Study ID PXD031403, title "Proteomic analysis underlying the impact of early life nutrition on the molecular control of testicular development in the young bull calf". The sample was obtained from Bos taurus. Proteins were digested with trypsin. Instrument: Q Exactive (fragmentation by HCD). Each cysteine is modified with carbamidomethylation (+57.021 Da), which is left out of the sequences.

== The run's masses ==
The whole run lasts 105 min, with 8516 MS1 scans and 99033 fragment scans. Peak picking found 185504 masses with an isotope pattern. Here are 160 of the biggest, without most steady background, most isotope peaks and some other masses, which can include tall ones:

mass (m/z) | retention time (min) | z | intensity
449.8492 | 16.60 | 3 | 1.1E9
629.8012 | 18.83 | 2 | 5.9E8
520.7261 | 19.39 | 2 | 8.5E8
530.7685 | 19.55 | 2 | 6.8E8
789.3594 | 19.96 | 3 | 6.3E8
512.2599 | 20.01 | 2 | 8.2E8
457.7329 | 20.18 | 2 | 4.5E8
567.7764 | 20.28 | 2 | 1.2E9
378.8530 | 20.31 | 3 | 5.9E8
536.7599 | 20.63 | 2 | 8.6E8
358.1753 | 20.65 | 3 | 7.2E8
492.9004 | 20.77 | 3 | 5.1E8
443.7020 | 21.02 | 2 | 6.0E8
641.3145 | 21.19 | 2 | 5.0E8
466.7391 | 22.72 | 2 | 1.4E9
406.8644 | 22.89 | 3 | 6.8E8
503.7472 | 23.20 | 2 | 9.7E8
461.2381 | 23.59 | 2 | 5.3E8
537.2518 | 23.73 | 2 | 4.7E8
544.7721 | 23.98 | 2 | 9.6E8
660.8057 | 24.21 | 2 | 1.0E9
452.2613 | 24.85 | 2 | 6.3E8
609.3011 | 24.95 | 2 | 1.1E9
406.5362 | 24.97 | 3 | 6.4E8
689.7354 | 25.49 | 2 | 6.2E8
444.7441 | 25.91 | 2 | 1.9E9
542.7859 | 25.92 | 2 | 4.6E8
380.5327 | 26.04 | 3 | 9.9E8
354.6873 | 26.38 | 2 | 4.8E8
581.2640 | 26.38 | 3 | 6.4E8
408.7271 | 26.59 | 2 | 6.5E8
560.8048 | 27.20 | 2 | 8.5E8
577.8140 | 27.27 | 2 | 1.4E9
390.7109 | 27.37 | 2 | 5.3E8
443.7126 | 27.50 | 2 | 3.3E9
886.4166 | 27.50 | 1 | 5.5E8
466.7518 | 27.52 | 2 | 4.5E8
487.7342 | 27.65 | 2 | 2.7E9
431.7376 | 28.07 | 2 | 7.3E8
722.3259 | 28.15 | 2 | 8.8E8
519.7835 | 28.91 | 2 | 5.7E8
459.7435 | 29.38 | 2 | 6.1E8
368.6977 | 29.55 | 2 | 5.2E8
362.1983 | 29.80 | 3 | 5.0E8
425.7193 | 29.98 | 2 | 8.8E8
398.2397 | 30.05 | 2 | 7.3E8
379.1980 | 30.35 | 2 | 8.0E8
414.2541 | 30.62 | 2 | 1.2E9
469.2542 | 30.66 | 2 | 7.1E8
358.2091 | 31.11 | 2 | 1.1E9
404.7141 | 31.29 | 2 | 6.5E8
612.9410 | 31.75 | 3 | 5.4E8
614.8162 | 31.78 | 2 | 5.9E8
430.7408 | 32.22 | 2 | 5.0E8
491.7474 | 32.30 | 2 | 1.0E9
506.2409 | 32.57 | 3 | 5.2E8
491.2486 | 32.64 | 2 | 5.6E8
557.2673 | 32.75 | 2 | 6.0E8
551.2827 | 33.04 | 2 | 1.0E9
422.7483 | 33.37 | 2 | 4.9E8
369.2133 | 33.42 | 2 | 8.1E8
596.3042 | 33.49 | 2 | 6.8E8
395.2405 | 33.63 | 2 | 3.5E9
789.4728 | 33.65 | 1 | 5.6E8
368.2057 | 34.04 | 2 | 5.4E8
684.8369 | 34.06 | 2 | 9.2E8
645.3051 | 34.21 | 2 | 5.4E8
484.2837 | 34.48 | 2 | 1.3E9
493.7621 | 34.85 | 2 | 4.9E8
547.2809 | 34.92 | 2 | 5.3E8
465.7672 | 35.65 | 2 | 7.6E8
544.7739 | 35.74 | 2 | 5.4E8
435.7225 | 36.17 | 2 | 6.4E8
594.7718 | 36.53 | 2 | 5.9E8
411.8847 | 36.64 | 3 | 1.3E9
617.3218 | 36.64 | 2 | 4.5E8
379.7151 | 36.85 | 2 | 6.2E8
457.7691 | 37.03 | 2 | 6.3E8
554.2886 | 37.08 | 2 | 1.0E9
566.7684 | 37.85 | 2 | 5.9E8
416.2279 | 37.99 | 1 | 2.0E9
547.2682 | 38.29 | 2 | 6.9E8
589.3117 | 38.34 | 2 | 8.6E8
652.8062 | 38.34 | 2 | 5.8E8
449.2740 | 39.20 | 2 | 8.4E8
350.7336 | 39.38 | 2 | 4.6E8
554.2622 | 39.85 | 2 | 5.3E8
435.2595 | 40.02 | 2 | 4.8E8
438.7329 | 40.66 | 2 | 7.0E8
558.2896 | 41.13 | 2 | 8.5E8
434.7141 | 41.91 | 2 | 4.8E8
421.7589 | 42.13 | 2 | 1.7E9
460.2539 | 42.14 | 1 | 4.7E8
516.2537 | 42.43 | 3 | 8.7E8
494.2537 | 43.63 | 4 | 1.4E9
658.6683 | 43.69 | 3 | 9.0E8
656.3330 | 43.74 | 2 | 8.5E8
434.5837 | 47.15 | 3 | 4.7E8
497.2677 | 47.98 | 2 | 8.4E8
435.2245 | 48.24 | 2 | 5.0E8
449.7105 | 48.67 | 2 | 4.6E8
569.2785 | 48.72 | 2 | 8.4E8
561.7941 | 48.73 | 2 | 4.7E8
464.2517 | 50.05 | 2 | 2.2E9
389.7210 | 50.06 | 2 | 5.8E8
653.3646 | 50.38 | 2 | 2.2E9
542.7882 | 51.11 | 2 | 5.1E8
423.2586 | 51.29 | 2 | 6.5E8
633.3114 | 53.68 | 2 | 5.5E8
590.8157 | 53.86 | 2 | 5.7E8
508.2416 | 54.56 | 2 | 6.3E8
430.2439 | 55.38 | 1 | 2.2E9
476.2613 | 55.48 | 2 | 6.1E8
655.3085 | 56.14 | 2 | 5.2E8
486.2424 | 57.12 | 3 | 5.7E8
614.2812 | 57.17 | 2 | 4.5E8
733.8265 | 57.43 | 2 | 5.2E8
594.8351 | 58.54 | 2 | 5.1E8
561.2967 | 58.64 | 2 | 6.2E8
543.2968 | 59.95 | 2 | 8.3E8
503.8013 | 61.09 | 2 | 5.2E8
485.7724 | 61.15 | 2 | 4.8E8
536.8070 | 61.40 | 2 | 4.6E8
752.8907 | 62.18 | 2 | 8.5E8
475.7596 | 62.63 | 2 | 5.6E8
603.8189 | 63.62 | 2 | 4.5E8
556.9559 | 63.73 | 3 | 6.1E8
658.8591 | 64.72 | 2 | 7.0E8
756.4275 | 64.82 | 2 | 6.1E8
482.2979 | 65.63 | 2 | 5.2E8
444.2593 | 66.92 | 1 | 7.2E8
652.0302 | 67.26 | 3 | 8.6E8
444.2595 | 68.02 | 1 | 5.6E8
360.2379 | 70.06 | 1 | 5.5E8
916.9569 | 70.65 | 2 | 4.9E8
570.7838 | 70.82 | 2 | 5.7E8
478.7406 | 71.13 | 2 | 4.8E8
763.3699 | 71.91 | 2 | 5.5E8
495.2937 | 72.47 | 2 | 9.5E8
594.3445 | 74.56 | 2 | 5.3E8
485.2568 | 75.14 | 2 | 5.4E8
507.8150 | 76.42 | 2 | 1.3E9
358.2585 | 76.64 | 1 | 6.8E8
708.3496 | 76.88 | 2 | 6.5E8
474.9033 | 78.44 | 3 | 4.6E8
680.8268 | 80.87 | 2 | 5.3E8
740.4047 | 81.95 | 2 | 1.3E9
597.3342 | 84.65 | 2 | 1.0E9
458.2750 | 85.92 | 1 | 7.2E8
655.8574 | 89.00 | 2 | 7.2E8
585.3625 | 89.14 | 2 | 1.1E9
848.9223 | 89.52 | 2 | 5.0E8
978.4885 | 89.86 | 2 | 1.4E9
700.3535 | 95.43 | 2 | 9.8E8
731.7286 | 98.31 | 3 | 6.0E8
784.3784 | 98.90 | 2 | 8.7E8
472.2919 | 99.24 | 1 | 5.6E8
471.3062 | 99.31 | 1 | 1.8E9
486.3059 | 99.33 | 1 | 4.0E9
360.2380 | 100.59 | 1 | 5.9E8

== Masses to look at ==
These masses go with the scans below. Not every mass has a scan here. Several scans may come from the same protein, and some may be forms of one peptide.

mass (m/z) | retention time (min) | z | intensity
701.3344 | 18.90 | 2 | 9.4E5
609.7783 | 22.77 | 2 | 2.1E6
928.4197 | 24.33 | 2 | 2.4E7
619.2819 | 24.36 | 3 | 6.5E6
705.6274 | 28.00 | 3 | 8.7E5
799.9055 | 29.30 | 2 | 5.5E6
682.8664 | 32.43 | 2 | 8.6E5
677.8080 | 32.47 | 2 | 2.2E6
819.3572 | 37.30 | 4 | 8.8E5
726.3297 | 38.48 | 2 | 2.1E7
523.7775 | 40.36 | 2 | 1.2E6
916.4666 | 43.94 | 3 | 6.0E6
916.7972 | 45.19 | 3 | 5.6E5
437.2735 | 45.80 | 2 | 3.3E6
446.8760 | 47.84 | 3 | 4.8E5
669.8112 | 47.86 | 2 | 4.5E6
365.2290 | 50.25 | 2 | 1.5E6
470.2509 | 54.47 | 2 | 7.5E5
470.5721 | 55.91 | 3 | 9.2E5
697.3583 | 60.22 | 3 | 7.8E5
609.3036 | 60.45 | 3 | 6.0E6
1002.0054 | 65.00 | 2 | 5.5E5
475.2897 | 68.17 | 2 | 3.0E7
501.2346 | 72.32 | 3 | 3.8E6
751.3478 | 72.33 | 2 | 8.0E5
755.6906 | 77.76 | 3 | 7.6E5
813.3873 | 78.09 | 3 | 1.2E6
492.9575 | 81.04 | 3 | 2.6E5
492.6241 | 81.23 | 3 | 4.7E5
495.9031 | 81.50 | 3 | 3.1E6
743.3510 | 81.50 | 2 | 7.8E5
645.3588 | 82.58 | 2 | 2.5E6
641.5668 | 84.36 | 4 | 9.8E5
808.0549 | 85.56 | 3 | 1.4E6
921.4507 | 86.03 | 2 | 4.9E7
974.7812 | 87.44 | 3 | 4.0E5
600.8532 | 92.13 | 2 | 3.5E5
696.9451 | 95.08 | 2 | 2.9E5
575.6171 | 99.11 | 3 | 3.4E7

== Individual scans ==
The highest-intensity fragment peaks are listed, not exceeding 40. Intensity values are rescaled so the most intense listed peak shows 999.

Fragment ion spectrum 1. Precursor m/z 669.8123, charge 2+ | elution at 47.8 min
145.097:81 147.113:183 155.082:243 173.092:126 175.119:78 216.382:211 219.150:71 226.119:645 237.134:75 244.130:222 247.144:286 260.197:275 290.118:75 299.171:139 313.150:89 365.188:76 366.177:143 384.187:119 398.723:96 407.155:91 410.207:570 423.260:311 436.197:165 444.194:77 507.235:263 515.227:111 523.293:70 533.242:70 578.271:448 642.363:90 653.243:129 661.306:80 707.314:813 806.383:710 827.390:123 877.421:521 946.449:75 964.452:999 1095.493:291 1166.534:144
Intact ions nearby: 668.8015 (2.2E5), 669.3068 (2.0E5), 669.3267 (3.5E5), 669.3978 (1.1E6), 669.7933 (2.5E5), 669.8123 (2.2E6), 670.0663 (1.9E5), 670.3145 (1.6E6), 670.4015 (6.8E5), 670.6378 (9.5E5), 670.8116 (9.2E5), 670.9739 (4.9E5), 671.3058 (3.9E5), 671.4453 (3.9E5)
Peak annotations:
145.097: a2
155.082: b2-18
173.092: b2
175.119: y1
226.119: b3-18
244.130: b3
290.118: AMS internal
436.197: y3
444.194: b5-18
507.235: y4
515.227: b6-18
533.242: b6
578.271: y5
707.314: y6
806.383: y7
877.421: y8
946.449: y9-18
964.452: y9
1095.493: y10
1166.534: y11
Rank 1: ATAMSAVEAATCR
Probability correct: 0.99
Protein: Pyrroline-5-carboxylate reductase 3 (PYCR3, Q58D08)

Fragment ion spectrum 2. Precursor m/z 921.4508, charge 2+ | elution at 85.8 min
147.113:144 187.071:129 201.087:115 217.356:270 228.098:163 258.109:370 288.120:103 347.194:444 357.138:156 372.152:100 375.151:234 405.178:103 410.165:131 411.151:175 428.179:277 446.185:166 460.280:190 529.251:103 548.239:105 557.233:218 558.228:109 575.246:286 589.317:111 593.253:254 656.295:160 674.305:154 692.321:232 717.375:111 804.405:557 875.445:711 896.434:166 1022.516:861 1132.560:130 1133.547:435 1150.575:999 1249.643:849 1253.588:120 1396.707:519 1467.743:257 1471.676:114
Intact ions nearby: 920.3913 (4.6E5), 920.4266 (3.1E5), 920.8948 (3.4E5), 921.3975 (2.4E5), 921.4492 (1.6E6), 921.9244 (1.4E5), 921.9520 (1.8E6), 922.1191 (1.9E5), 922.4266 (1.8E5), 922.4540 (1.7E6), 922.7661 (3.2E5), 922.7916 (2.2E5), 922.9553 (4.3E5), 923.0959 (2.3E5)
Peak annotations:
147.113: y1
187.071: GE internal
201.087: EA internal
228.098: b3-18
258.109: QE internal
288.120: TGE internal
347.194: y3
357.138: b4-18
375.151: b4
405.178: GEAF internal
428.179: b5-18
446.185: b5
460.280: y4
575.246: b6-18
589.317: y5
593.253: b6
674.305: b7-18
692.321: b7
717.375: y6
804.405: y7
875.445: y8
1022.516: y9
1132.560: y10-18
1133.547: y10-17
1150.575: y10
1249.643: y11
1253.588: b12
1396.707: y12
1467.743: y13
Rank 1: STGEAFVQFASQEIAEK
Probability correct: 0.99
Protein: Heterogeneous nuclear ribonucleoprotein H1 (HNRNPH1, A0A3Q1MIM4)

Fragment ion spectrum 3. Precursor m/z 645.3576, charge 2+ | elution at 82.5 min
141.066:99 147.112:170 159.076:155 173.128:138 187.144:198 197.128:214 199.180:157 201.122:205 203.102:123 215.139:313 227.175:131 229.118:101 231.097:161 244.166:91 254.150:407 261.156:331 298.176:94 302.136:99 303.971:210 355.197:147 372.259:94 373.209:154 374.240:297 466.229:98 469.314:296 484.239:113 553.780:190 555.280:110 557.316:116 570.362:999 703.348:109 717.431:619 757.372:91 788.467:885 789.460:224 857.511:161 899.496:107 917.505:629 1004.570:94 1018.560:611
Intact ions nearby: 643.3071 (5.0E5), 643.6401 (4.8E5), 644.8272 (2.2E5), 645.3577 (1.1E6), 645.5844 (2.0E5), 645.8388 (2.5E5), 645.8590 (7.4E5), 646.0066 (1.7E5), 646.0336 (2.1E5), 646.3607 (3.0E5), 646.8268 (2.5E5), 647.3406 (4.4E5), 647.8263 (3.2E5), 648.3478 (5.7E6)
Peak annotations:
141.066: b2-18
147.112: y1
159.076: b2
187.144: TL-28 internal
197.128: PV internal
203.102: TE-28 internal
215.139: TL internal
231.097: TE internal
244.166: a3
254.150: b3-18
261.156: y3
302.136: TEA internal
355.197: b4-18
373.209: b4
374.240: y4
484.239: b5-18
555.280: b6-18
557.316: y11-18(2+)
570.362: y6
717.431: y7
788.467: y8
899.496: y9-18
917.505: y9
1018.560: y10
Rank 1: GTLTEAFPVLGGK
Probability correct: 0.99
Protein: Tripeptidyl-peptidase 2 (TPP2, A5PK39)

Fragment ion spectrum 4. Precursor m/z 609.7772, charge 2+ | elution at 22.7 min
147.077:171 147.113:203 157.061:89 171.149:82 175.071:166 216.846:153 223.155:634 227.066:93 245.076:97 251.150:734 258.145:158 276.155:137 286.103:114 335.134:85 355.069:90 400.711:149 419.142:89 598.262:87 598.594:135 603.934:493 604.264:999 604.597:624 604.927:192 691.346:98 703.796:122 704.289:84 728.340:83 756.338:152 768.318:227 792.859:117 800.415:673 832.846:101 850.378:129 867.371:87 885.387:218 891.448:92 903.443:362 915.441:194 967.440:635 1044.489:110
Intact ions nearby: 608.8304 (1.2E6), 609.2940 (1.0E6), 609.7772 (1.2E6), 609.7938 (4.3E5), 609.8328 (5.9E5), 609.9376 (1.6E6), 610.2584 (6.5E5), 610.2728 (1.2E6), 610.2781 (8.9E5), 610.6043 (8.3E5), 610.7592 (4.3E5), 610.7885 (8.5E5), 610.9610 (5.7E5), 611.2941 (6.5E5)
Peak annotations:
147.077: a2
147.113: y1
157.061: b2-18
175.071: b2
286.103: b3-18
400.711: y7(2+)
419.142: b4
800.415: y7
915.441: y8
1044.489: y9
Rank 1: SSEDPNAEEIK
Probability correct: 0.80
Other possibilities: SSEDPNAEIEK (0.10)
The peaks leave doubt about the order of one residue pair.
Protein: Lipid droplet-associated hydrolase (LDAH, A0AAA9SI10), if the peptide is right

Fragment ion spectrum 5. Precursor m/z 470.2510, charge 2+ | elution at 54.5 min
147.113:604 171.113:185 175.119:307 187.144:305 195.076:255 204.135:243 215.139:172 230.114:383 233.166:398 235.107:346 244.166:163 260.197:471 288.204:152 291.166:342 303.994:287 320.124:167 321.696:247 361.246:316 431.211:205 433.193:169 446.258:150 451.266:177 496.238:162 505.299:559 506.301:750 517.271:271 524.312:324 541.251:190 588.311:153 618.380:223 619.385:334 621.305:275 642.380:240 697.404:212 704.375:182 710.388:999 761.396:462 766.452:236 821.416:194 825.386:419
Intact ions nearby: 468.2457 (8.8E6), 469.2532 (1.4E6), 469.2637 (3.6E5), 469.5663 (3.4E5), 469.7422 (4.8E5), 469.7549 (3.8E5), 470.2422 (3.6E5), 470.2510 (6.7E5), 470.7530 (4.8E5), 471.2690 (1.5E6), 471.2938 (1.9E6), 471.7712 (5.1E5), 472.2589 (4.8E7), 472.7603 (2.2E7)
Peak annotations:
147.113: y1
230.114: b2
260.197: y2
361.246: y3
506.301: y4-18
524.312: y4
710.388: y5
821.416: y6-17
Rank 1: TQWYTLK
Probability correct: 0.98
Protein: Rab11 family-interacting protein 1 (RAB11FIP1, E1BKQ2)

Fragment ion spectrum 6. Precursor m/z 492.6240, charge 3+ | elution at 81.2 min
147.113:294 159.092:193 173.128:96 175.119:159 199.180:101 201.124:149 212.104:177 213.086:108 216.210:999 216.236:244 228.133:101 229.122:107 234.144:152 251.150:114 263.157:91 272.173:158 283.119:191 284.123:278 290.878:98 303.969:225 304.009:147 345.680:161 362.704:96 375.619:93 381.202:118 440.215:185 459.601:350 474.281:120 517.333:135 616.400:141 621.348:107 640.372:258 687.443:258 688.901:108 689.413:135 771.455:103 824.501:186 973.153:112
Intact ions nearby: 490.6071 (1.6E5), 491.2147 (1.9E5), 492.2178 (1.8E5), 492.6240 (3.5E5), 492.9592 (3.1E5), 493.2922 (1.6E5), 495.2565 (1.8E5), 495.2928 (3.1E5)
Peak annotations:
147.113: y1
228.133: AVG internal
234.144: y2
440.215: PNID internal
459.601: y13(3+)
517.333: y5
616.400: y6
640.372: y12(2+)
687.443: y7
688.901: y13(2+)
824.501: y8
Rank 1: VPNIDLHAVGLLSK
Probability correct: 0.99
Protein: Rab11 family-interacting protein 1 (RAB11FIP1, E1BKQ2)

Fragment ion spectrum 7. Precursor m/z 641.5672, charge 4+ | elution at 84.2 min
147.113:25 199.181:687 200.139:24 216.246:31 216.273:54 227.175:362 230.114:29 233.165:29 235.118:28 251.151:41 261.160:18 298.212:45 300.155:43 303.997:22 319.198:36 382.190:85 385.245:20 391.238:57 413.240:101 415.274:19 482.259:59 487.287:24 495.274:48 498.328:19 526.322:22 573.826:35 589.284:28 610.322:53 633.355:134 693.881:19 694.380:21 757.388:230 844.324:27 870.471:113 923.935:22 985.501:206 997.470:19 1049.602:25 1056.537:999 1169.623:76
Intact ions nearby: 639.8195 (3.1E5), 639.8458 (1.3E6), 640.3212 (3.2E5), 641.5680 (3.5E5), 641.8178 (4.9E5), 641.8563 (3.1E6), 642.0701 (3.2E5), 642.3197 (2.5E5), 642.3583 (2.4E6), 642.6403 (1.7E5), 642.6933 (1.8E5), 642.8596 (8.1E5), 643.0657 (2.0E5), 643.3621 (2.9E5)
Peak annotations:
147.113: y1
230.114: b2
487.287: y5
923.935: y16(2+)
997.470: y17(2+)
Rank 1: TQNILFSTDYETHEFHLPSGVK
Probability correct: 0.60
Protein: Beta-sarcoglycan (SGCB, A6QP70), if the peptide is right
Probable second peptide in the scan: IIADIFQYTAK, charge 2, m/z 641.86; its peaks: b2 227.175, b3 298.212, y3 319.198, b4 413.240, y4 482.259, b5 526.322, y5 610.322, y6 757.388, y7 870.471, y8 985.501, y9 1056.537, y10 1169.623

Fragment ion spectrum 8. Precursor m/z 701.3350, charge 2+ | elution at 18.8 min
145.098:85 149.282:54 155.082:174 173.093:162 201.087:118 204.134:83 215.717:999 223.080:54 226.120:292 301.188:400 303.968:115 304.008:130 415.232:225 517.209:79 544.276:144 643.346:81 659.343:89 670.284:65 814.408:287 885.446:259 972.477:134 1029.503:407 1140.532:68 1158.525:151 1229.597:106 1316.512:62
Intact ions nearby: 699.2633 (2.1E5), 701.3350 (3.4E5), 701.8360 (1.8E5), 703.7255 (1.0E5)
Peak annotations:
145.098: a2
155.082: b2-18
173.093: b2
201.087: AE internal
204.134: y2
226.120: b3-18
301.188: y3
415.232: y4
544.276: y5
643.346: y6
814.408: y8
885.446: y9
972.477: y10
1029.503: y11
1140.532: y12-18
1229.597: y13
Rank 1: ATAEGSAGNVENPGK
Probability correct: 0.99
Protein: Rab11 family-interacting protein 1 (RAB11FIP1, E1BKQ2)

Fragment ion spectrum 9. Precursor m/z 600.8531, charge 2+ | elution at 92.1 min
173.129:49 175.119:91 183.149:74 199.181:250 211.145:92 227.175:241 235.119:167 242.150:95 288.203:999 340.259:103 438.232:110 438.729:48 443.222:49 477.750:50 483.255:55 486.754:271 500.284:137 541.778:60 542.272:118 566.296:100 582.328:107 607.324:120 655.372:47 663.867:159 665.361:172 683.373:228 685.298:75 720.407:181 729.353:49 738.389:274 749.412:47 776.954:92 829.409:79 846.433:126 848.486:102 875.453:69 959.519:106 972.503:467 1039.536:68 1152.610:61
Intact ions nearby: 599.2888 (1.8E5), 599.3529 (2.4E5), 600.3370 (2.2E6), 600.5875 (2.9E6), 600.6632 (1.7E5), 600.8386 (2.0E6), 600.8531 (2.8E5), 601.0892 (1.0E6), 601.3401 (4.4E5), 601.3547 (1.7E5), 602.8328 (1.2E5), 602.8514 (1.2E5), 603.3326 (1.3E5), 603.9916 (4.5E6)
Peak annotations:
749.412: y6
848.486: y7
Rank 1: AAPLVLEVFNK
Probability correct: 0.60
Other possibilities: ILKEQLTAER (0.10)
Another sequence also explains some of the peaks.
Protein: Zinc finger protein 592 (ZNF592, F1N5U2), if the peptide is right

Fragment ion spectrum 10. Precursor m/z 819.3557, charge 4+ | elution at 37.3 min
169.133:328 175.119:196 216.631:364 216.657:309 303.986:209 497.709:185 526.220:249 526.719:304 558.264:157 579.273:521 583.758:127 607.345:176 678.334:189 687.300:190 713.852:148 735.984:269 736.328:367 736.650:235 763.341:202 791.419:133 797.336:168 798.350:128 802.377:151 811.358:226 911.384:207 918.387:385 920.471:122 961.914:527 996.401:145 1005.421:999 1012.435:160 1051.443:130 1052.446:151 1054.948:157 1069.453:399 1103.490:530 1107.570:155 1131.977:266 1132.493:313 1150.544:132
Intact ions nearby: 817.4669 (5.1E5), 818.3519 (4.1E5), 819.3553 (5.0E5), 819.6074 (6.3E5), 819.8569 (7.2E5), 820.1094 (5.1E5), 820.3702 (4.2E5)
Peak annotations:
497.709: b10-18(2+)
526.220: b11-18(2+)
526.719: b11-17(2+)
579.273: y6
583.758: b12(2+)
678.334: y7
735.984: y21(3+)
791.419: y8
797.336: b8
911.384: b9
918.387: y17(2+)
920.471: y9
961.914: y18(2+)
996.401: y19-18(2+)
1005.421: y19(2+)
1012.435: b10
1051.443: b11-18
1052.446: b11-17
1054.948: y20(2+)
1069.453: b11
1103.490: y21(2+)
1131.977: y22(2+)
1150.544: y11
Rank 1: GLHSEGSENTGPVSSGSDCHETEELVGSNSSK
Probability correct: 0.90
Protein: Protein phosphatase 4 regulatory subunit 2 (PPP4R2, F1N3Z8)

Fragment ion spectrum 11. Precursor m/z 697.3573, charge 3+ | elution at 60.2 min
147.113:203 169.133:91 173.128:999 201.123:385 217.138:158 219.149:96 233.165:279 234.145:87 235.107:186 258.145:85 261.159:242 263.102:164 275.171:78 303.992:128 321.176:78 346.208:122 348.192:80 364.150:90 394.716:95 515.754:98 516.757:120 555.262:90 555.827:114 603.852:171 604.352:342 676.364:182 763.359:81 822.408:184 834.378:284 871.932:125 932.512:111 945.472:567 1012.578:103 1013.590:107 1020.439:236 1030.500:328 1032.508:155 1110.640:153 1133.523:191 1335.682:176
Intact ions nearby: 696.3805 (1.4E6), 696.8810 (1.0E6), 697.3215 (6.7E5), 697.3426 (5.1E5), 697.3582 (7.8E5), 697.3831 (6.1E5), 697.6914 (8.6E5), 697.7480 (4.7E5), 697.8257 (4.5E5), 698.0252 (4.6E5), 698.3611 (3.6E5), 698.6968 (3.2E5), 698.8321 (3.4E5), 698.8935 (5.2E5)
Peak annotations:
147.113: y1
173.128: a2
201.123: b2
235.107: AY internal
258.145: y2-17
275.171: y2
346.208: y3
348.192: b3
364.150: EAY internal
676.364: y6-17
822.408: y15(2+)
871.932: y16(2+)
945.472: y17(2+)
1335.682: y12
Rank 1: TVFVGNHPVSETEAYIAQK
Probability correct: 0.90
Protein: Phospholipid-transporting ATPase (ATP11C, A0AAA9RSX8)

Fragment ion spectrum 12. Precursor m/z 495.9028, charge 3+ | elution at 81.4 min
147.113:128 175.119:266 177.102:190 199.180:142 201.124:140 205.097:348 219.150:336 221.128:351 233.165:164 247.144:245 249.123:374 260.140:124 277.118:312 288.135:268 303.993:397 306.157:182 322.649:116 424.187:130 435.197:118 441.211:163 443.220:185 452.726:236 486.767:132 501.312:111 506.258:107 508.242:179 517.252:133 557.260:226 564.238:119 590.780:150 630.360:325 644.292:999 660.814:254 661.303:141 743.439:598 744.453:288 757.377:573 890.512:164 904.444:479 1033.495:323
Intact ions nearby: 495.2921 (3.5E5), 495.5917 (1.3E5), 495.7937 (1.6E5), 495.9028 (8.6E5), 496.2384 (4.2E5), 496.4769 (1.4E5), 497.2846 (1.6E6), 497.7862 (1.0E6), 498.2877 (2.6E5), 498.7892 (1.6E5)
Peak annotations:
175.119: y1
177.102: a2
201.124: LS internal
205.097: b2
221.128: TF-28 internal
249.123: TF internal
277.118: FE internal
288.135: b3-18
306.157: y2
322.649: y5(2+)
424.187: FEF internal
435.197: b4-18
443.220: y3
452.726: y7(2+)
508.242: y8-18(2+)
517.252: y8(2+)
557.260: y4
564.238: b5-18
590.780: b10(2+)
644.292: y5
660.814: y11-18(2+)
661.303: y11-17(2+)
757.377: y6
904.444: y7
1033.495: y8
Rank 1: FGTFEFLSNHMR
Probability correct: 0.99
Protein: Tricarboxylate transport protein, mitochondrial (SLC25A1, P79110)

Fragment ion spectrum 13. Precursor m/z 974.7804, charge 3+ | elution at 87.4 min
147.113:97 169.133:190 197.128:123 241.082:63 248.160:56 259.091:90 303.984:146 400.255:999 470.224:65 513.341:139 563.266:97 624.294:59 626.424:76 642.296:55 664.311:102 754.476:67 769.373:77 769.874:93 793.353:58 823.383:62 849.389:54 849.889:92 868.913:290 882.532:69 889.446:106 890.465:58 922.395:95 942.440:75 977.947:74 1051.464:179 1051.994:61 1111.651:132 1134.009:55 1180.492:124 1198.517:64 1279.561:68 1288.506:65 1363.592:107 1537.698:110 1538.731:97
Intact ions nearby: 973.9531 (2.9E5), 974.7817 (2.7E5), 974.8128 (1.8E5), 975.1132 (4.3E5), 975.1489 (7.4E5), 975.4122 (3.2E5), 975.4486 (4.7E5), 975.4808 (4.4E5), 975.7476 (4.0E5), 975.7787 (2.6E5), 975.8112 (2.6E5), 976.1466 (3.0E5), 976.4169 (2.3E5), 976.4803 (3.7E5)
Peak annotations:
169.133: a2
197.128: b2
470.224: b5
769.373: y14(2+)
769.874: y14(2+) 13C
849.389: y15(2+)
849.889: y15(2+) 13C
889.446: y8
977.947: y17(2+)
1363.592: y24(2+)
Rank 1: PVASDSTYFAWCPDGEHILTATCAPR
Probability correct: 0.90
Protein: Eukaryotic translation initiation factor 2A (EIF2A, A0AAA9SB04)

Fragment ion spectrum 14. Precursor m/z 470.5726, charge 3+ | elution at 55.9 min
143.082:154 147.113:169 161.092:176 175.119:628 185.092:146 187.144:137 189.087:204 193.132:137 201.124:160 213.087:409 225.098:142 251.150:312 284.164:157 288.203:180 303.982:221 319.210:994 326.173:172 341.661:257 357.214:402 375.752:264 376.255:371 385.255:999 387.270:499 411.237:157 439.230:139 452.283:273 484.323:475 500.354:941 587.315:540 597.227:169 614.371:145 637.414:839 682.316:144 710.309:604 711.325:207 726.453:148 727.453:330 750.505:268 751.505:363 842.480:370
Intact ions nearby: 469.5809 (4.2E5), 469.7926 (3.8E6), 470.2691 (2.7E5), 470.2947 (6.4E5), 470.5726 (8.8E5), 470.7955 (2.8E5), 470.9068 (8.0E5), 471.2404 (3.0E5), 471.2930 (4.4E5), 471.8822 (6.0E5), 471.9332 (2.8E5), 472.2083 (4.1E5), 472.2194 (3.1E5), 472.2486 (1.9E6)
Peak annotations:
175.119: y1
193.132: y3(2+)
288.203: y2
326.173: DPL internal
385.255: y3
587.315: y5
597.227: b6
682.316: a7
710.309: b7
Rank 1: ASDHEGLLSDPLR
Probability correct: 0.99
Protein: Rab11 family-interacting protein 1 (RAB11FIP1, E1BKQ2)

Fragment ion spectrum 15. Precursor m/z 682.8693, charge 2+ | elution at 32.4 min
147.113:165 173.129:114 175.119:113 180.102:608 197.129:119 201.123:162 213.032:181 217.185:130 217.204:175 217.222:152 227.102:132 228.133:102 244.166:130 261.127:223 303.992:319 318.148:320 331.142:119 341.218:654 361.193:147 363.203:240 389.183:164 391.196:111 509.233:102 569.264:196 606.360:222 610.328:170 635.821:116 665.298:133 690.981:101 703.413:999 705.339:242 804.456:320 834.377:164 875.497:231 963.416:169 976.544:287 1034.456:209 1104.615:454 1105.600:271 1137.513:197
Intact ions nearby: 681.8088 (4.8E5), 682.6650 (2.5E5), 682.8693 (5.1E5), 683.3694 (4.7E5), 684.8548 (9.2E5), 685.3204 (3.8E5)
Peak annotations:
147.113: y1
197.129: b2-64
244.166: y2
261.127: b2
318.148: b3
341.218: y3
361.193: a4
363.203: PPPA internal
389.183: b4
606.360: y6
703.413: y7
804.456: y8
875.497: y9
976.544: y10
Rank 1: LM(ox)GATATPPPAPPK
Probability correct: 0.99
Protein: UAP56-interacting factor (FYTTD1, Q17QU6)
Probable second peptide in the scan: VACAEEWQESR, charge 2, m/z 682.80; its peaks: y1 175.119, b3 331.142, y3 391.196, y6 834.377, y7 963.416, y8 1034.456

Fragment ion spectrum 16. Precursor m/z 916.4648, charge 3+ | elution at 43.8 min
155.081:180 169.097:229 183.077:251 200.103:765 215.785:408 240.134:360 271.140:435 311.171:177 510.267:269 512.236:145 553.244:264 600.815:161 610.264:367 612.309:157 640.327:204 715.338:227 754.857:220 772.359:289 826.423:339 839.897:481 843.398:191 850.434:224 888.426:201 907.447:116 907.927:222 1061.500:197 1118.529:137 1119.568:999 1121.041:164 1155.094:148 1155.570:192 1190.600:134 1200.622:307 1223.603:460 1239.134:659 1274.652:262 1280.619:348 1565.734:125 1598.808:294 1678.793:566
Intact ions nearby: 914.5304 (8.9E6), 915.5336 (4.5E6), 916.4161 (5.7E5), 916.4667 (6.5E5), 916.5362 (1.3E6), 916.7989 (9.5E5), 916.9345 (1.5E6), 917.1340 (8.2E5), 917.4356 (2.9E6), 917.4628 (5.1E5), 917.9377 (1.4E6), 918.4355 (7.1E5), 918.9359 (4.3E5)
Peak annotations:
169.097: AP internal
183.077: b2-17
200.103: b2
240.134: APA internal
271.140: b3
311.171: APAA internal
510.267: b6
512.236: PADEV internal
600.815: y12(2+)
640.327: PADEVK internal
826.423: y25(3+)
1119.568: y22(2+)
1155.094: y23(2+)
1190.600: y24(2+)
1200.622: y12
1239.134: y25(2+)
1274.652: y26(2+)
1598.808: y16
Rank 1: AQAPAAPADEVKPAETPAANSDQTVAVK
Probability correct: 0.90
Protein: Brain acid soluble protein 1 (BASP1, P80724)

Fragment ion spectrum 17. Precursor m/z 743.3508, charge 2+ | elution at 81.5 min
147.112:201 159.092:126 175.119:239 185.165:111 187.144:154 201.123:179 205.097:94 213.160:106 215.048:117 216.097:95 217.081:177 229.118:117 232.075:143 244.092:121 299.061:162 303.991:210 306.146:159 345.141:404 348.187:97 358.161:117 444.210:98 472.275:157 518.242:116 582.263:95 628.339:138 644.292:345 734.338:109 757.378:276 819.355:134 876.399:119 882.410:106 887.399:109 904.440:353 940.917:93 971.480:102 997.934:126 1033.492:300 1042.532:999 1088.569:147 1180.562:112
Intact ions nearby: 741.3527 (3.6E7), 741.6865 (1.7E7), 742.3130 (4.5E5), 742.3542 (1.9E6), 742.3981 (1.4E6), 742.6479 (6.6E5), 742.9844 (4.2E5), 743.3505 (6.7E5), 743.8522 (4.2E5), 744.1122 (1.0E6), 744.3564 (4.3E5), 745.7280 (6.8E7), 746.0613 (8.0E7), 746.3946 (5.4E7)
The same neutral mass as scan 12, at another charge and at about the same time. Shared peaks include scan 12's b2, y1, y5, y6, y7 and y8.
Peak annotations:
175.119: y1
205.097: b2
306.146: b3
444.210: y7-17(2+)
582.263: b5
644.292: y5
734.338: parent-18(2+)
757.378: y6
904.440: y7
1033.492: y8
1180.562: b10
Rank 1: FGTFEFLSNHMR
Probability correct: 0.99
Protein: Tricarboxylate transport protein, mitochondrial (SLC25A1, P79110)

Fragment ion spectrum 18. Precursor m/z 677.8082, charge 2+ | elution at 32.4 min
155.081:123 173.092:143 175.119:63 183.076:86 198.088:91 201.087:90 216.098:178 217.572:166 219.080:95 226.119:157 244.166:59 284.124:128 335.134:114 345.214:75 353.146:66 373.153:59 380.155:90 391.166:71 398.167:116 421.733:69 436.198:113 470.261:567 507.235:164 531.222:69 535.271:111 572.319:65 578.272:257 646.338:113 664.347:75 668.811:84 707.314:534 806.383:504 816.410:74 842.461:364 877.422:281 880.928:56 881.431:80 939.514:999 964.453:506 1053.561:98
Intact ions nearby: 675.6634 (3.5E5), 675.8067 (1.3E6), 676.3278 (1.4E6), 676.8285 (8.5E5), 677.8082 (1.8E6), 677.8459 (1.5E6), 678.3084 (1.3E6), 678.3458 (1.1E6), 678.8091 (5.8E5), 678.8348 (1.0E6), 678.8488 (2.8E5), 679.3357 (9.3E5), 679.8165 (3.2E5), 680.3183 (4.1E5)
Compared with scan 1, the neutral mass is about 15.99 Da heavier. The peaks in common include that scan's y1, y3, y4, y5, y6, y7, y8 and y9.
Peak annotations:
155.081: b2-18
173.092: b2
175.119: y1
183.076: EA-18 internal
201.087: EA internal
219.080: AM(ox) internal
226.119: b3-18
373.153: b4-18
391.166: b4
436.198: y3
507.235: y4
531.222: b6-18
578.272: y5
707.314: y6
806.383: y7
877.422: y8
964.453: y9
Rank 1: ATAM(ox)SAVEAATCR
Probability correct: 0.99
Protein: Pyrroline-5-carboxylate reductase 3 (PYCR3, Q58D08)

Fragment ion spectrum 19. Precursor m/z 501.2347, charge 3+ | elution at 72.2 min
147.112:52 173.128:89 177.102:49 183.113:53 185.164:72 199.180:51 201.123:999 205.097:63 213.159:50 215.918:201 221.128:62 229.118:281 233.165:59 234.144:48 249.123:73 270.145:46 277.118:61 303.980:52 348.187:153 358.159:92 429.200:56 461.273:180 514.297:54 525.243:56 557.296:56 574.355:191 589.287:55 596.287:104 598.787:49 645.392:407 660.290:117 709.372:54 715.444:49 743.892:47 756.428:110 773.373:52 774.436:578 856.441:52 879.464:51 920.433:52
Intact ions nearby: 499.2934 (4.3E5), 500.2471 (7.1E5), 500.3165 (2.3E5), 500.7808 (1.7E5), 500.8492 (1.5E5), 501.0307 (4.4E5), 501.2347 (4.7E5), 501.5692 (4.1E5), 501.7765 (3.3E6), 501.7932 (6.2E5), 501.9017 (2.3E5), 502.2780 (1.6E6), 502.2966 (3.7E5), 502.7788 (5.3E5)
Compared with scan 17, the neutral mass is about 16.00 Da heavier. Recurring here: scan 17's b2. Shifted by that mass: that scan's y5 to 660.290, y6 to 773.373, y7 to 920.433.
Peak annotations:
177.102: a2
205.097: b2
525.243: y8(2+)
596.287: y5-64
598.787: y9(2+)
660.290: y5
709.372: y6-64
773.373: y6
920.433: y7
Rank 1: FGTFEFLSNHM(ox)R
Probability correct: 0.90
Protein: Tricarboxylate transport protein, mitochondrial (SLC25A1, P79110)
Probable second peptide in the scan: DLEALLNSK, charge 2, m/z 501.78; its peaks: y1 147.112, b2 229.118, y2 234.144, y3 348.187, b3 358.159, b4 429.200, y4 461.273, y5 574.355, y6 645.392, y7 774.436, b8 856.441

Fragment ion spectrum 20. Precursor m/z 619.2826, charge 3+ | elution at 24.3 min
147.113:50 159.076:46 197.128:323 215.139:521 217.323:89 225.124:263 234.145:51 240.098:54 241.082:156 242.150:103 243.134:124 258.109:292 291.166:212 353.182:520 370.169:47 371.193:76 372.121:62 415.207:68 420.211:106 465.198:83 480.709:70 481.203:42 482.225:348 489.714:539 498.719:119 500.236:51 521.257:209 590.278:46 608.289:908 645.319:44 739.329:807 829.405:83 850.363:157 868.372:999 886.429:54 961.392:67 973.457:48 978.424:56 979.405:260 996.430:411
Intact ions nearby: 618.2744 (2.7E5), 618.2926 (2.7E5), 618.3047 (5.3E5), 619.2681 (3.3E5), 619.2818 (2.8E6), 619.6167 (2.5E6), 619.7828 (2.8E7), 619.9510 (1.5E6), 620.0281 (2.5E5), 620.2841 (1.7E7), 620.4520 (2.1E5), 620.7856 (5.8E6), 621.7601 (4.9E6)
Peak annotations:
147.113: y1
159.076: a2
415.207: y9(2+)
645.319: y7
829.405: y9
886.429: y10
973.457: y11
Rank 1: DAEQEPAAASGPSTGGDAPK
Probability correct: 0.90
Protein: Brain acid soluble protein 1 (BASP1, P80724)
Probable second peptide in the scan: ELQEMSTEGSK, charge 2, m/z 619.78; its peaks: y2 234.145, b2 243.134, y3 291.166, b3 371.193, y4 420.211, b4 500.236, y5 521.257, y6 608.289, y7 739.329, y8 868.372, y9 996.430

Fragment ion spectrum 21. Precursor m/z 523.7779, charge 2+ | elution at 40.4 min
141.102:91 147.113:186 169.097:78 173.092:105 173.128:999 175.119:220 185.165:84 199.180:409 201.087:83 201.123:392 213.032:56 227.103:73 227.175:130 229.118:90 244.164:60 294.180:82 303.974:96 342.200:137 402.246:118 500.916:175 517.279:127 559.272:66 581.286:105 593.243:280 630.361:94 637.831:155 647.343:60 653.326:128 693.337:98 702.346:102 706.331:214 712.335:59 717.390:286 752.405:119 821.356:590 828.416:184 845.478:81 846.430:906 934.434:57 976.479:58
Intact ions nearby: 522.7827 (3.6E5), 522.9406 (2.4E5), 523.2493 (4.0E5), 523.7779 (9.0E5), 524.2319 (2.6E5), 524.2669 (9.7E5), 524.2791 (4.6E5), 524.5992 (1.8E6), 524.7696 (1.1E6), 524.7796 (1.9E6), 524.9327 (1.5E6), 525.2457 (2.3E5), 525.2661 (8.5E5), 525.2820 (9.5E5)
Peak annotations:
173.128: a2
175.119: y1
201.123: b2
229.118: VE internal
402.246: y3
517.279: y4
630.361: y5
717.390: y6
828.416: y7-18
846.430: y7
Rank 1: TVESIDNLR
Probability correct: 0.99
Protein: Phospholipid-transporting ATPase (ATP11C, A0AAA9RSX8)

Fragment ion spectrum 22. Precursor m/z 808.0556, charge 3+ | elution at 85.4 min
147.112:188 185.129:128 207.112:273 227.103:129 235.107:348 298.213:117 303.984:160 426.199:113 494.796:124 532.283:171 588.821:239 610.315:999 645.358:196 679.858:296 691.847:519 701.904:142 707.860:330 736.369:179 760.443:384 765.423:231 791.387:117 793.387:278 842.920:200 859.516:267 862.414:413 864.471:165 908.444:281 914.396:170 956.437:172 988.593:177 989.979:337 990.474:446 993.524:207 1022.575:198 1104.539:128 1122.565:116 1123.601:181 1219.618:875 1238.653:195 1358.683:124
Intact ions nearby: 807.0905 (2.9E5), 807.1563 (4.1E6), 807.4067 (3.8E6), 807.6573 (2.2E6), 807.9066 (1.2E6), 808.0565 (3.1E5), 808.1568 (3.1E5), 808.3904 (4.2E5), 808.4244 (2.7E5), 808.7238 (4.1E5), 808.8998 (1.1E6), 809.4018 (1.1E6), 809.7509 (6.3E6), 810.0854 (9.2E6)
Peak annotations:
426.199: b5-18
707.860: y12(2+)
736.369: y13(2+)
793.387: y14(2+)
842.920: y15(2+)
908.444: y16(2+)
989.979: y17(2+)
990.474: y17(2+) 13C
Rank 1: GSEGLYMVNGPPHFTESTVFPR
Probability correct: 0.90
Protein: Eukaryotic translation initiation factor 2A (EIF2A, A0AAA9SB04)

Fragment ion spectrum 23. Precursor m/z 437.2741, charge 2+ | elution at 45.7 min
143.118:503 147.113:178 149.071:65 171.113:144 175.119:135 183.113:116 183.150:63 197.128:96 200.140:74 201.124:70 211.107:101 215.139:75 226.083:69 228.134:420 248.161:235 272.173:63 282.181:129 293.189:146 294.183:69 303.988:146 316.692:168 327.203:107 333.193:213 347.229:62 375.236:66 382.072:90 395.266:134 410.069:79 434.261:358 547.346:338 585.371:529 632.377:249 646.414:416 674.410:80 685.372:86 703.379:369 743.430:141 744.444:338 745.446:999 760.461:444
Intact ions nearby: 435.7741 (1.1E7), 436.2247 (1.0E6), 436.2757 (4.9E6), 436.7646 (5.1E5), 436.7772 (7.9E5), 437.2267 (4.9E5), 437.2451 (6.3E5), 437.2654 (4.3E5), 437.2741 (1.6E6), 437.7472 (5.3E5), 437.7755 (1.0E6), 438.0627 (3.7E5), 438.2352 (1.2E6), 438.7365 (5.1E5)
Peak annotations:
147.113: y1
200.140: a2
211.107: b2-17
228.134: b2
248.161: y2
327.203: b3
347.229: y3
434.261: y4
547.346: y5
646.414: y6
743.430: y7-17
760.461: y7
Rank 1: INVISVTK
Probability correct: 0.99
Protein: Eukaryotic translation initiation factor 2A (EIF2A, A0AAA9SB04)

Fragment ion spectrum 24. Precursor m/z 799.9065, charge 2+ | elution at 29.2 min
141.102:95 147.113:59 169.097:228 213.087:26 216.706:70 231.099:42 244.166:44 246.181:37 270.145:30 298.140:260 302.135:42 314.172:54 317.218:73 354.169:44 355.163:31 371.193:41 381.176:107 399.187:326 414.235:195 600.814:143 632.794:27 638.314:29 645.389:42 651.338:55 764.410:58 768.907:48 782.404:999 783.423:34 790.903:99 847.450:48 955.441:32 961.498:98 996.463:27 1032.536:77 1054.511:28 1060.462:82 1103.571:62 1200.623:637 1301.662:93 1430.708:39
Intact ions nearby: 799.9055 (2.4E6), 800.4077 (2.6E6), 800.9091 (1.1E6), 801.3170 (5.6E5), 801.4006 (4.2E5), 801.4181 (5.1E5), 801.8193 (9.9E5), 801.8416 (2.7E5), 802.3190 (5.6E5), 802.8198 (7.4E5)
Peak annotations:
141.102: a2
147.113: y1
169.097: b2
213.087: ET-18 internal
231.099: ET internal
246.181: y2
270.145: a3
298.140: b3
302.135: AET internal
317.218: y3
371.193: a4
381.176: b4-18
399.187: b4
600.814: y12(2+)
638.314: b7
645.389: y6
651.338: y13(2+)
790.903: parent-18(2+)
847.450: y8
961.498: y9
1032.536: y10
1103.571: y11
1200.623: y12
1301.662: y13
1430.708: y14
Rank 1: PAETPAANSDQTVAVK
Probability correct: 0.99
Protein: Brain acid soluble protein 1 (BASP1, P80724)

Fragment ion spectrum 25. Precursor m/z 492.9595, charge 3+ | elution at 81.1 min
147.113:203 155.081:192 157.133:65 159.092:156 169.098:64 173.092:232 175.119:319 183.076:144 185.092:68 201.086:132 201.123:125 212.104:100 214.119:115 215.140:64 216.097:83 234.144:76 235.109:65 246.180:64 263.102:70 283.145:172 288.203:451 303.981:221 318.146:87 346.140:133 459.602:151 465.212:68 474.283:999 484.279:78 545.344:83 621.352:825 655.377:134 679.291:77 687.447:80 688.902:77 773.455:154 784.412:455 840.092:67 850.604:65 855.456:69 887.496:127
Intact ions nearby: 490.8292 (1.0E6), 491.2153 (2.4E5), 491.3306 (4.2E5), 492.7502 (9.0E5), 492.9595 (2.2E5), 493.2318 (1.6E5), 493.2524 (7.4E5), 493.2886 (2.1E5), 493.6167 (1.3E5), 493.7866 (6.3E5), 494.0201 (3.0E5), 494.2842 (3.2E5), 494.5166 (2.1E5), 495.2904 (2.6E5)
Peak annotations:
147.113: y1
234.144: y2
459.602: y13(3+)
687.447: y7
688.902: y13(2+)
Rank 1: VPNIDLHAVGLLSK as its M+1 isotope
Probability correct: 0.55
Protein: Rab11 family-interacting protein 1 (RAB11FIP1, E1BKQ2), if the peptide is right

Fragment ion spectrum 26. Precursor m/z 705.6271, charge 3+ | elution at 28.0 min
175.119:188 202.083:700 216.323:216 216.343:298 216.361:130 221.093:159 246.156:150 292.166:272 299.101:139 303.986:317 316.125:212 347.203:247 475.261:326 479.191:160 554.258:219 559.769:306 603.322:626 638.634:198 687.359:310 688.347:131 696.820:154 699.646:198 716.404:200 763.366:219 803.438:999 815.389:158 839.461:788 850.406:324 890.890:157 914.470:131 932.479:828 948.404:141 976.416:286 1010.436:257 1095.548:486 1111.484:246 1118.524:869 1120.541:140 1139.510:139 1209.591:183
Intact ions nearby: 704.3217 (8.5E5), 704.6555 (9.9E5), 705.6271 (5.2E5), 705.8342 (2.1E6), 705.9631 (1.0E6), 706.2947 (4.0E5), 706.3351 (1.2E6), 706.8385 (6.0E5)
Peak annotations: nothing assigned
Rank 1: unknown

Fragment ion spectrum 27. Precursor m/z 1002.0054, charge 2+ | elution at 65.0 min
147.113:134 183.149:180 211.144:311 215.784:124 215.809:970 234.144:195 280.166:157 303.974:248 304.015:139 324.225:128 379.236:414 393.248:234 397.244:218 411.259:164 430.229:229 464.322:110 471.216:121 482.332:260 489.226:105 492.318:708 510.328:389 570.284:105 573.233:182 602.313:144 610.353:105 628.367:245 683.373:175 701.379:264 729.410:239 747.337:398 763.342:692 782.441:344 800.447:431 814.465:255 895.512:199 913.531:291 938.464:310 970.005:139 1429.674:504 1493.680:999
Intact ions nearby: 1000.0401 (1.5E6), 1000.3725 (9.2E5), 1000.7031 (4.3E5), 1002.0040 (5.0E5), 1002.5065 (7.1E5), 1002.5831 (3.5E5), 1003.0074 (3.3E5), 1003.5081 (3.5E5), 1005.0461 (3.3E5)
Peak annotations:
147.113: y1
183.149: a2
211.144: b2
234.144: y2
324.225: b3
393.248: b4-18
397.244: PLSV internal
411.259: b4
482.332: a5
492.318: b5-18
510.328: b5
747.337: y14(2+)
763.342: y7
970.005: parent-64(2+)
1429.674: y14-64
1493.680: y14
Rank 1: IPLSVPM(ox)TTNGLPESTDSK
Probability correct: 0.90
Protein: Protein phosphatase 4 regulatory subunit 2 (PPP4R2, F1N3Z8)

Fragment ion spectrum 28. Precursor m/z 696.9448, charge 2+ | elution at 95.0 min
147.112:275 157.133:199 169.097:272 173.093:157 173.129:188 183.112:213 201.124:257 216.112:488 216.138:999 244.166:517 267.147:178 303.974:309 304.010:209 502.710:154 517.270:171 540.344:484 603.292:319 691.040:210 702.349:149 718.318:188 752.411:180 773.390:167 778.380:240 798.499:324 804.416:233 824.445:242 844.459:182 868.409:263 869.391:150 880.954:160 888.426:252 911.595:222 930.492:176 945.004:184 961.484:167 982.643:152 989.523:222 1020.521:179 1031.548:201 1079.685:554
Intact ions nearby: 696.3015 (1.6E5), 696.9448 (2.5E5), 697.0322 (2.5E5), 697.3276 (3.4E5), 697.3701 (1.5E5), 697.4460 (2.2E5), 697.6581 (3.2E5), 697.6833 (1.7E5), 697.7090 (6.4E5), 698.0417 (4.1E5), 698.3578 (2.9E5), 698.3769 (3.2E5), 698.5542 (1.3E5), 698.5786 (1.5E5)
Peak annotations:
147.112: y1
173.129: a2
183.112: b2-18
201.124: b2
540.344: y10(2+)
798.499: y7
911.595: y8
982.643: y9
1079.685: y10
Rank 1: VTLPAITPIVLQK
Probability correct: 0.99
Protein: Growth factor receptor-bound protein 14 (GRB14, A0A3Q1MG89)

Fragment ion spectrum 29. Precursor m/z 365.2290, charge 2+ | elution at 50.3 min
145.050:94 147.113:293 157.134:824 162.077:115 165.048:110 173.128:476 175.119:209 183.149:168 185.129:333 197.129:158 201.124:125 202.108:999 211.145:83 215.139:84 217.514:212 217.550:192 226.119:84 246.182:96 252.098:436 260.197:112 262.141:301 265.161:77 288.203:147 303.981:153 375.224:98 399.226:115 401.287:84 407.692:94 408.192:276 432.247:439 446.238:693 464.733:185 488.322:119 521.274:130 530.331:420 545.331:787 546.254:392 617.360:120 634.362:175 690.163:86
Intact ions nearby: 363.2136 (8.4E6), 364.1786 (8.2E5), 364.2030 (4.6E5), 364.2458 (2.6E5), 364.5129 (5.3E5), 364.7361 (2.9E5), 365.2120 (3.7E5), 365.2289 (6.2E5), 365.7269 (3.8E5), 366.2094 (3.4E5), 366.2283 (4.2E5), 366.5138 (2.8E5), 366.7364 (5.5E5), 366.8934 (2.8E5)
Peak annotations:
147.113: y1
157.134: a2
185.129: b2
262.141: y2
375.224: y3
399.226: LGLD internal
432.247: y4
545.331: y5
Rank 1: ALLGLDK
Probability correct: 0.95
Protein: Rab11 family-interacting protein 1 (RAB11FIP1, E1BKQ2)

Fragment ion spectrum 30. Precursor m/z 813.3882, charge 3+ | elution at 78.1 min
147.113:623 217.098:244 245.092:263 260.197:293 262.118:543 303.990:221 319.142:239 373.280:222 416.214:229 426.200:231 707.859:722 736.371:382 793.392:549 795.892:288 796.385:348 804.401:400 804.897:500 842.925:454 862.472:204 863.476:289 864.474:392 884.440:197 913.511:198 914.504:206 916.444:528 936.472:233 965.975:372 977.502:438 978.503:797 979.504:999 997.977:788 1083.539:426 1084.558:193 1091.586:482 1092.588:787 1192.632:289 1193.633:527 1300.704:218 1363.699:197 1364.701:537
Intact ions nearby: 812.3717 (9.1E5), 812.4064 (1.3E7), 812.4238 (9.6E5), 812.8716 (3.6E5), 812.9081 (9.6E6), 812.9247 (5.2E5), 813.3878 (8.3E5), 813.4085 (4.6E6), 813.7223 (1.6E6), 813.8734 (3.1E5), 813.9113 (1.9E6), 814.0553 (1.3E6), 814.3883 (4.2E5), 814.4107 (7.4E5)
Relative to scan 22, this peptide measures about 16.00 Da heavier. The peaks in common include that scan's y12(2+), y13(2+), y14(2+) and y15(2+). Moved by the same mass, divided by the ion's charge: scan 22's y16(2+) to 916.444, y17(2+) to 997.977.
Peak annotations:
426.200: b5-18
707.859: y12(2+)
736.371: y13(2+)
793.392: y14(2+)
842.925: y15(2+)
884.440: y16-64(2+)
916.444: y16(2+)
936.472: y8
965.975: y17-64(2+)
997.977: y17(2+)
1083.539: y9
Rank 1: GSEGLYM(ox)VNGPPHFTESTVFPR
Probability correct: 0.90
Protein: Eukaryotic translation initiation factor 2A (EIF2A, A0AAA9SB04)

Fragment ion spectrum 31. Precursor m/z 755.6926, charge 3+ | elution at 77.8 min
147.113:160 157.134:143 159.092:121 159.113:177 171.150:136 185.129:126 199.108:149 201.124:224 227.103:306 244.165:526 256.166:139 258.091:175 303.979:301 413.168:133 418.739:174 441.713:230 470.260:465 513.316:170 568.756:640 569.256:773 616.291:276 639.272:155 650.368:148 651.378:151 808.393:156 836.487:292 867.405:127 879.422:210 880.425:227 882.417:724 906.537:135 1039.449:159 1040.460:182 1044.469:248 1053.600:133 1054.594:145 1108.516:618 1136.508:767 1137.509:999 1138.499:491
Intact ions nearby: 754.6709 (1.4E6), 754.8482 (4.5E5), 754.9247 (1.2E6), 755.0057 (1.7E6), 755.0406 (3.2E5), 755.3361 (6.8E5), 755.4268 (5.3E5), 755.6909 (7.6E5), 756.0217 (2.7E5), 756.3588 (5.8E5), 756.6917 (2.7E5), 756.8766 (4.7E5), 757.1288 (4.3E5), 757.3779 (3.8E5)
Peak annotations:
147.113: y1
157.134: a2
185.129: b2
244.165: y2
413.168: PEAD internal
441.713: y8(2+)
470.260: y4
882.417: y8
1044.469: b9
1108.516: y10
Rank 1: ALNPFEDEQLPEPEADPEPK
Probability correct: 0.90
Protein: Rab11 family-interacting protein 1 (RAB11FIP1, E1BKQ2)

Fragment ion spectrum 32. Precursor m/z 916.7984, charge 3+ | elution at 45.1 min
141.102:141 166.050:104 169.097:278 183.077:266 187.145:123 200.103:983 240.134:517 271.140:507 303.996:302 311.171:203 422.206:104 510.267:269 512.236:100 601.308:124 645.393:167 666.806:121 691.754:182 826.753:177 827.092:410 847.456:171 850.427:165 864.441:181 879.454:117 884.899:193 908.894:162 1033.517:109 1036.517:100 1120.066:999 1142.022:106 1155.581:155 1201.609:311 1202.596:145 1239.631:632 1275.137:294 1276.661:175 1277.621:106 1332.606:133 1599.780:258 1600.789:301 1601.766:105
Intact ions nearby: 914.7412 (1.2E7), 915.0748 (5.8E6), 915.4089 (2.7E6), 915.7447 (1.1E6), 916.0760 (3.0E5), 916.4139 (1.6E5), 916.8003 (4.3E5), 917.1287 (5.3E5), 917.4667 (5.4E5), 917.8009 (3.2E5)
Compared with scan 16, the neutral mass is about 1.00 Da heavier. Recurring here: scan 16's b2, b3 and b6. Moved by the same mass, divided by the ion's charge: that scan's y12 to 1201.609, y12(2+) to 601.308, y16 to 1599.780, y22(2+) to 1120.066, y23(2+) to 1155.581.
Peak annotations:
141.102: AP-28 internal
169.097: AP internal
183.077: b2-17
200.103: b2
240.134: APA internal
271.140: b3
311.171: APAA internal
422.206: b5-17
510.267: b6
512.236: PADEV internal
601.308: y12(2+)
645.393: y6
826.753: y25(3+)
827.092: y25(3+) 13C
847.456: y8
850.427: y26(3+)
864.441: y17(2+)
1033.517: y10
1120.066: y22(2+)
1155.581: y23(2+)
1201.609: y12
1239.631: y25(2+)
1275.137: y26(2+)
1599.780: y16
1600.789: y16 13C
Rank 1: AQAPAAPADEVKPAETPAAN(deam)SDQTVAVK
Probability correct: 0.90
Protein: Brain acid soluble protein 1 (BASP1, P80724)

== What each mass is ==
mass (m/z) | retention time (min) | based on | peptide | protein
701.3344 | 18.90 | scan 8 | ATAEGSAGNVENPGK | RAB11FIP1
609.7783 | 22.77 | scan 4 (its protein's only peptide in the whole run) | SSEDPNAEEIK (uncertain) | LDAH, if the peptide is right (rests on one peptide)
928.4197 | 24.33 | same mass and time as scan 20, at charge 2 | DAEQEPAAASGPSTGGDAPK | BASP1
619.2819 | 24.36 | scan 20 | DAEQEPAAASGPSTGGDAPK | BASP1
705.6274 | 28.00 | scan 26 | no label | -
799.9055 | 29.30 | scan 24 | PAETPAANSDQTVAVK | BASP1
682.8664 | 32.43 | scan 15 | LM(ox)GATATPPPAPPK | FYTTD1
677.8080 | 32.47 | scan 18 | ATAM(ox)SAVEAATCR | PYCR3
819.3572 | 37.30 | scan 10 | GLHSEGSENTGPVSSGSDCHETEELVGSNSSK | PPP4R2
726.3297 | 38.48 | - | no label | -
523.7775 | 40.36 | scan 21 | TVESIDNLR | ATP11C
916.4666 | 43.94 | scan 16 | AQAPAAPADEVKPAETPAANSDQTVAVK | BASP1
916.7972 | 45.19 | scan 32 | AQAPAAPADEVKPAETPAAN(deam)SDQTVAVK | BASP1
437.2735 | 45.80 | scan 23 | INVISVTK | EIF2A
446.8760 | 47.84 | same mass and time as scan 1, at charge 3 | ATAMSAVEAATCR | PYCR3
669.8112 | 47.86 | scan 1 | ATAMSAVEAATCR | PYCR3
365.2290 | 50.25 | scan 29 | ALLGLDK | RAB11FIP1
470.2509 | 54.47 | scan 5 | TQWYTLK | RAB11FIP1
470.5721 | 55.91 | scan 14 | ASDHEGLLSDPLR | RAB11FIP1
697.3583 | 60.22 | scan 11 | TVFVGNHPVSETEAYIAQK | ATP11C
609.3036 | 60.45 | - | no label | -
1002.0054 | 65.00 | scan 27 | IPLSVPM(ox)TTNGLPESTDSK | PPP4R2
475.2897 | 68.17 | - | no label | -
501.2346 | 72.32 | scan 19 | FGTFEFLSNHM(ox)R | SLC25A1
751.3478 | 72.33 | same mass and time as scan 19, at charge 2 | FGTFEFLSNHM(ox)R | SLC25A1
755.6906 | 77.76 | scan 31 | ALNPFEDEQLPEPEADPEPK | RAB11FIP1
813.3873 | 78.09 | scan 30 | GSEGLYM(ox)VNGPPHFTESTVFPR | EIF2A
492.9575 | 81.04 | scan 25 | VPNIDLHAVGLLSK as its M+1 isotope (uncertain) | RAB11FIP1, if the peptide is right
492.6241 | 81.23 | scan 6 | VPNIDLHAVGLLSK | RAB11FIP1
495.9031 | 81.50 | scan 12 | FGTFEFLSNHMR | SLC25A1
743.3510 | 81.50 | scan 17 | FGTFEFLSNHMR | SLC25A1
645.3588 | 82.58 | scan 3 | GTLTEAFPVLGGK | TPP2
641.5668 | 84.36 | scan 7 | TQNILFSTDYETHEFHLPSGVK (uncertain) | SGCB, if the peptide is right
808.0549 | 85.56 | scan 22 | GSEGLYMVNGPPHFTESTVFPR | EIF2A
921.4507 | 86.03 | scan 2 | STGEAFVQFASQEIAEK | HNRNPH1
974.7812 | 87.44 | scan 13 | PVASDSTYFAWCPDGEHILTATCAPR | EIF2A
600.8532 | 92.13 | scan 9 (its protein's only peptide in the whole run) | AAPLVLEVFNK (uncertain) | ZNF592, if the peptide is right (rests on one peptide)
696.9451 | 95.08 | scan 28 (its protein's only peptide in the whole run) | VTLPAITPIVLQK | GRB14 (rests on one peptide)
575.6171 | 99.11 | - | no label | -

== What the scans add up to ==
- Scans 5, 6, 8, 14, 29 and 31: 6 peptides of Rab11 family-interacting protein 1 (RAB11FIP1, E1BKQ2). These scans cover residues 98-104, 125-131, 496-515, 639-652, 899-911 and 1072-1086 of its 1220 residues. Scan 25 may belong here too.
- Scans 10 and 27: 2 peptides of Protein phosphatase 4 regulatory subunit 2 (PPP4R2, F1N3Z8). These scans cover residues 217-235 and 390-421 of its 447 residues.
- Scans 11 and 21: 2 peptides of Phospholipid-transporting ATPase (ATP11C, A0AAA9RSX8). These scans cover residues 21-39 and 198-206 of its 1129 residues.
- Scans 13, 22, 23 and 30: 3 peptides of Eukaryotic translation initiation factor 2A (EIF2A, A0AAA9SB04). These scans cover residues 12-33, 59-66 and 355-380 of its 613 residues.
- Scans 16, 20, 24 and 32: 3 peptides of Brain acid soluble protein 1 (BASP1, P80724). These scans cover residues 105-124 and 199-226 of its 227 residues.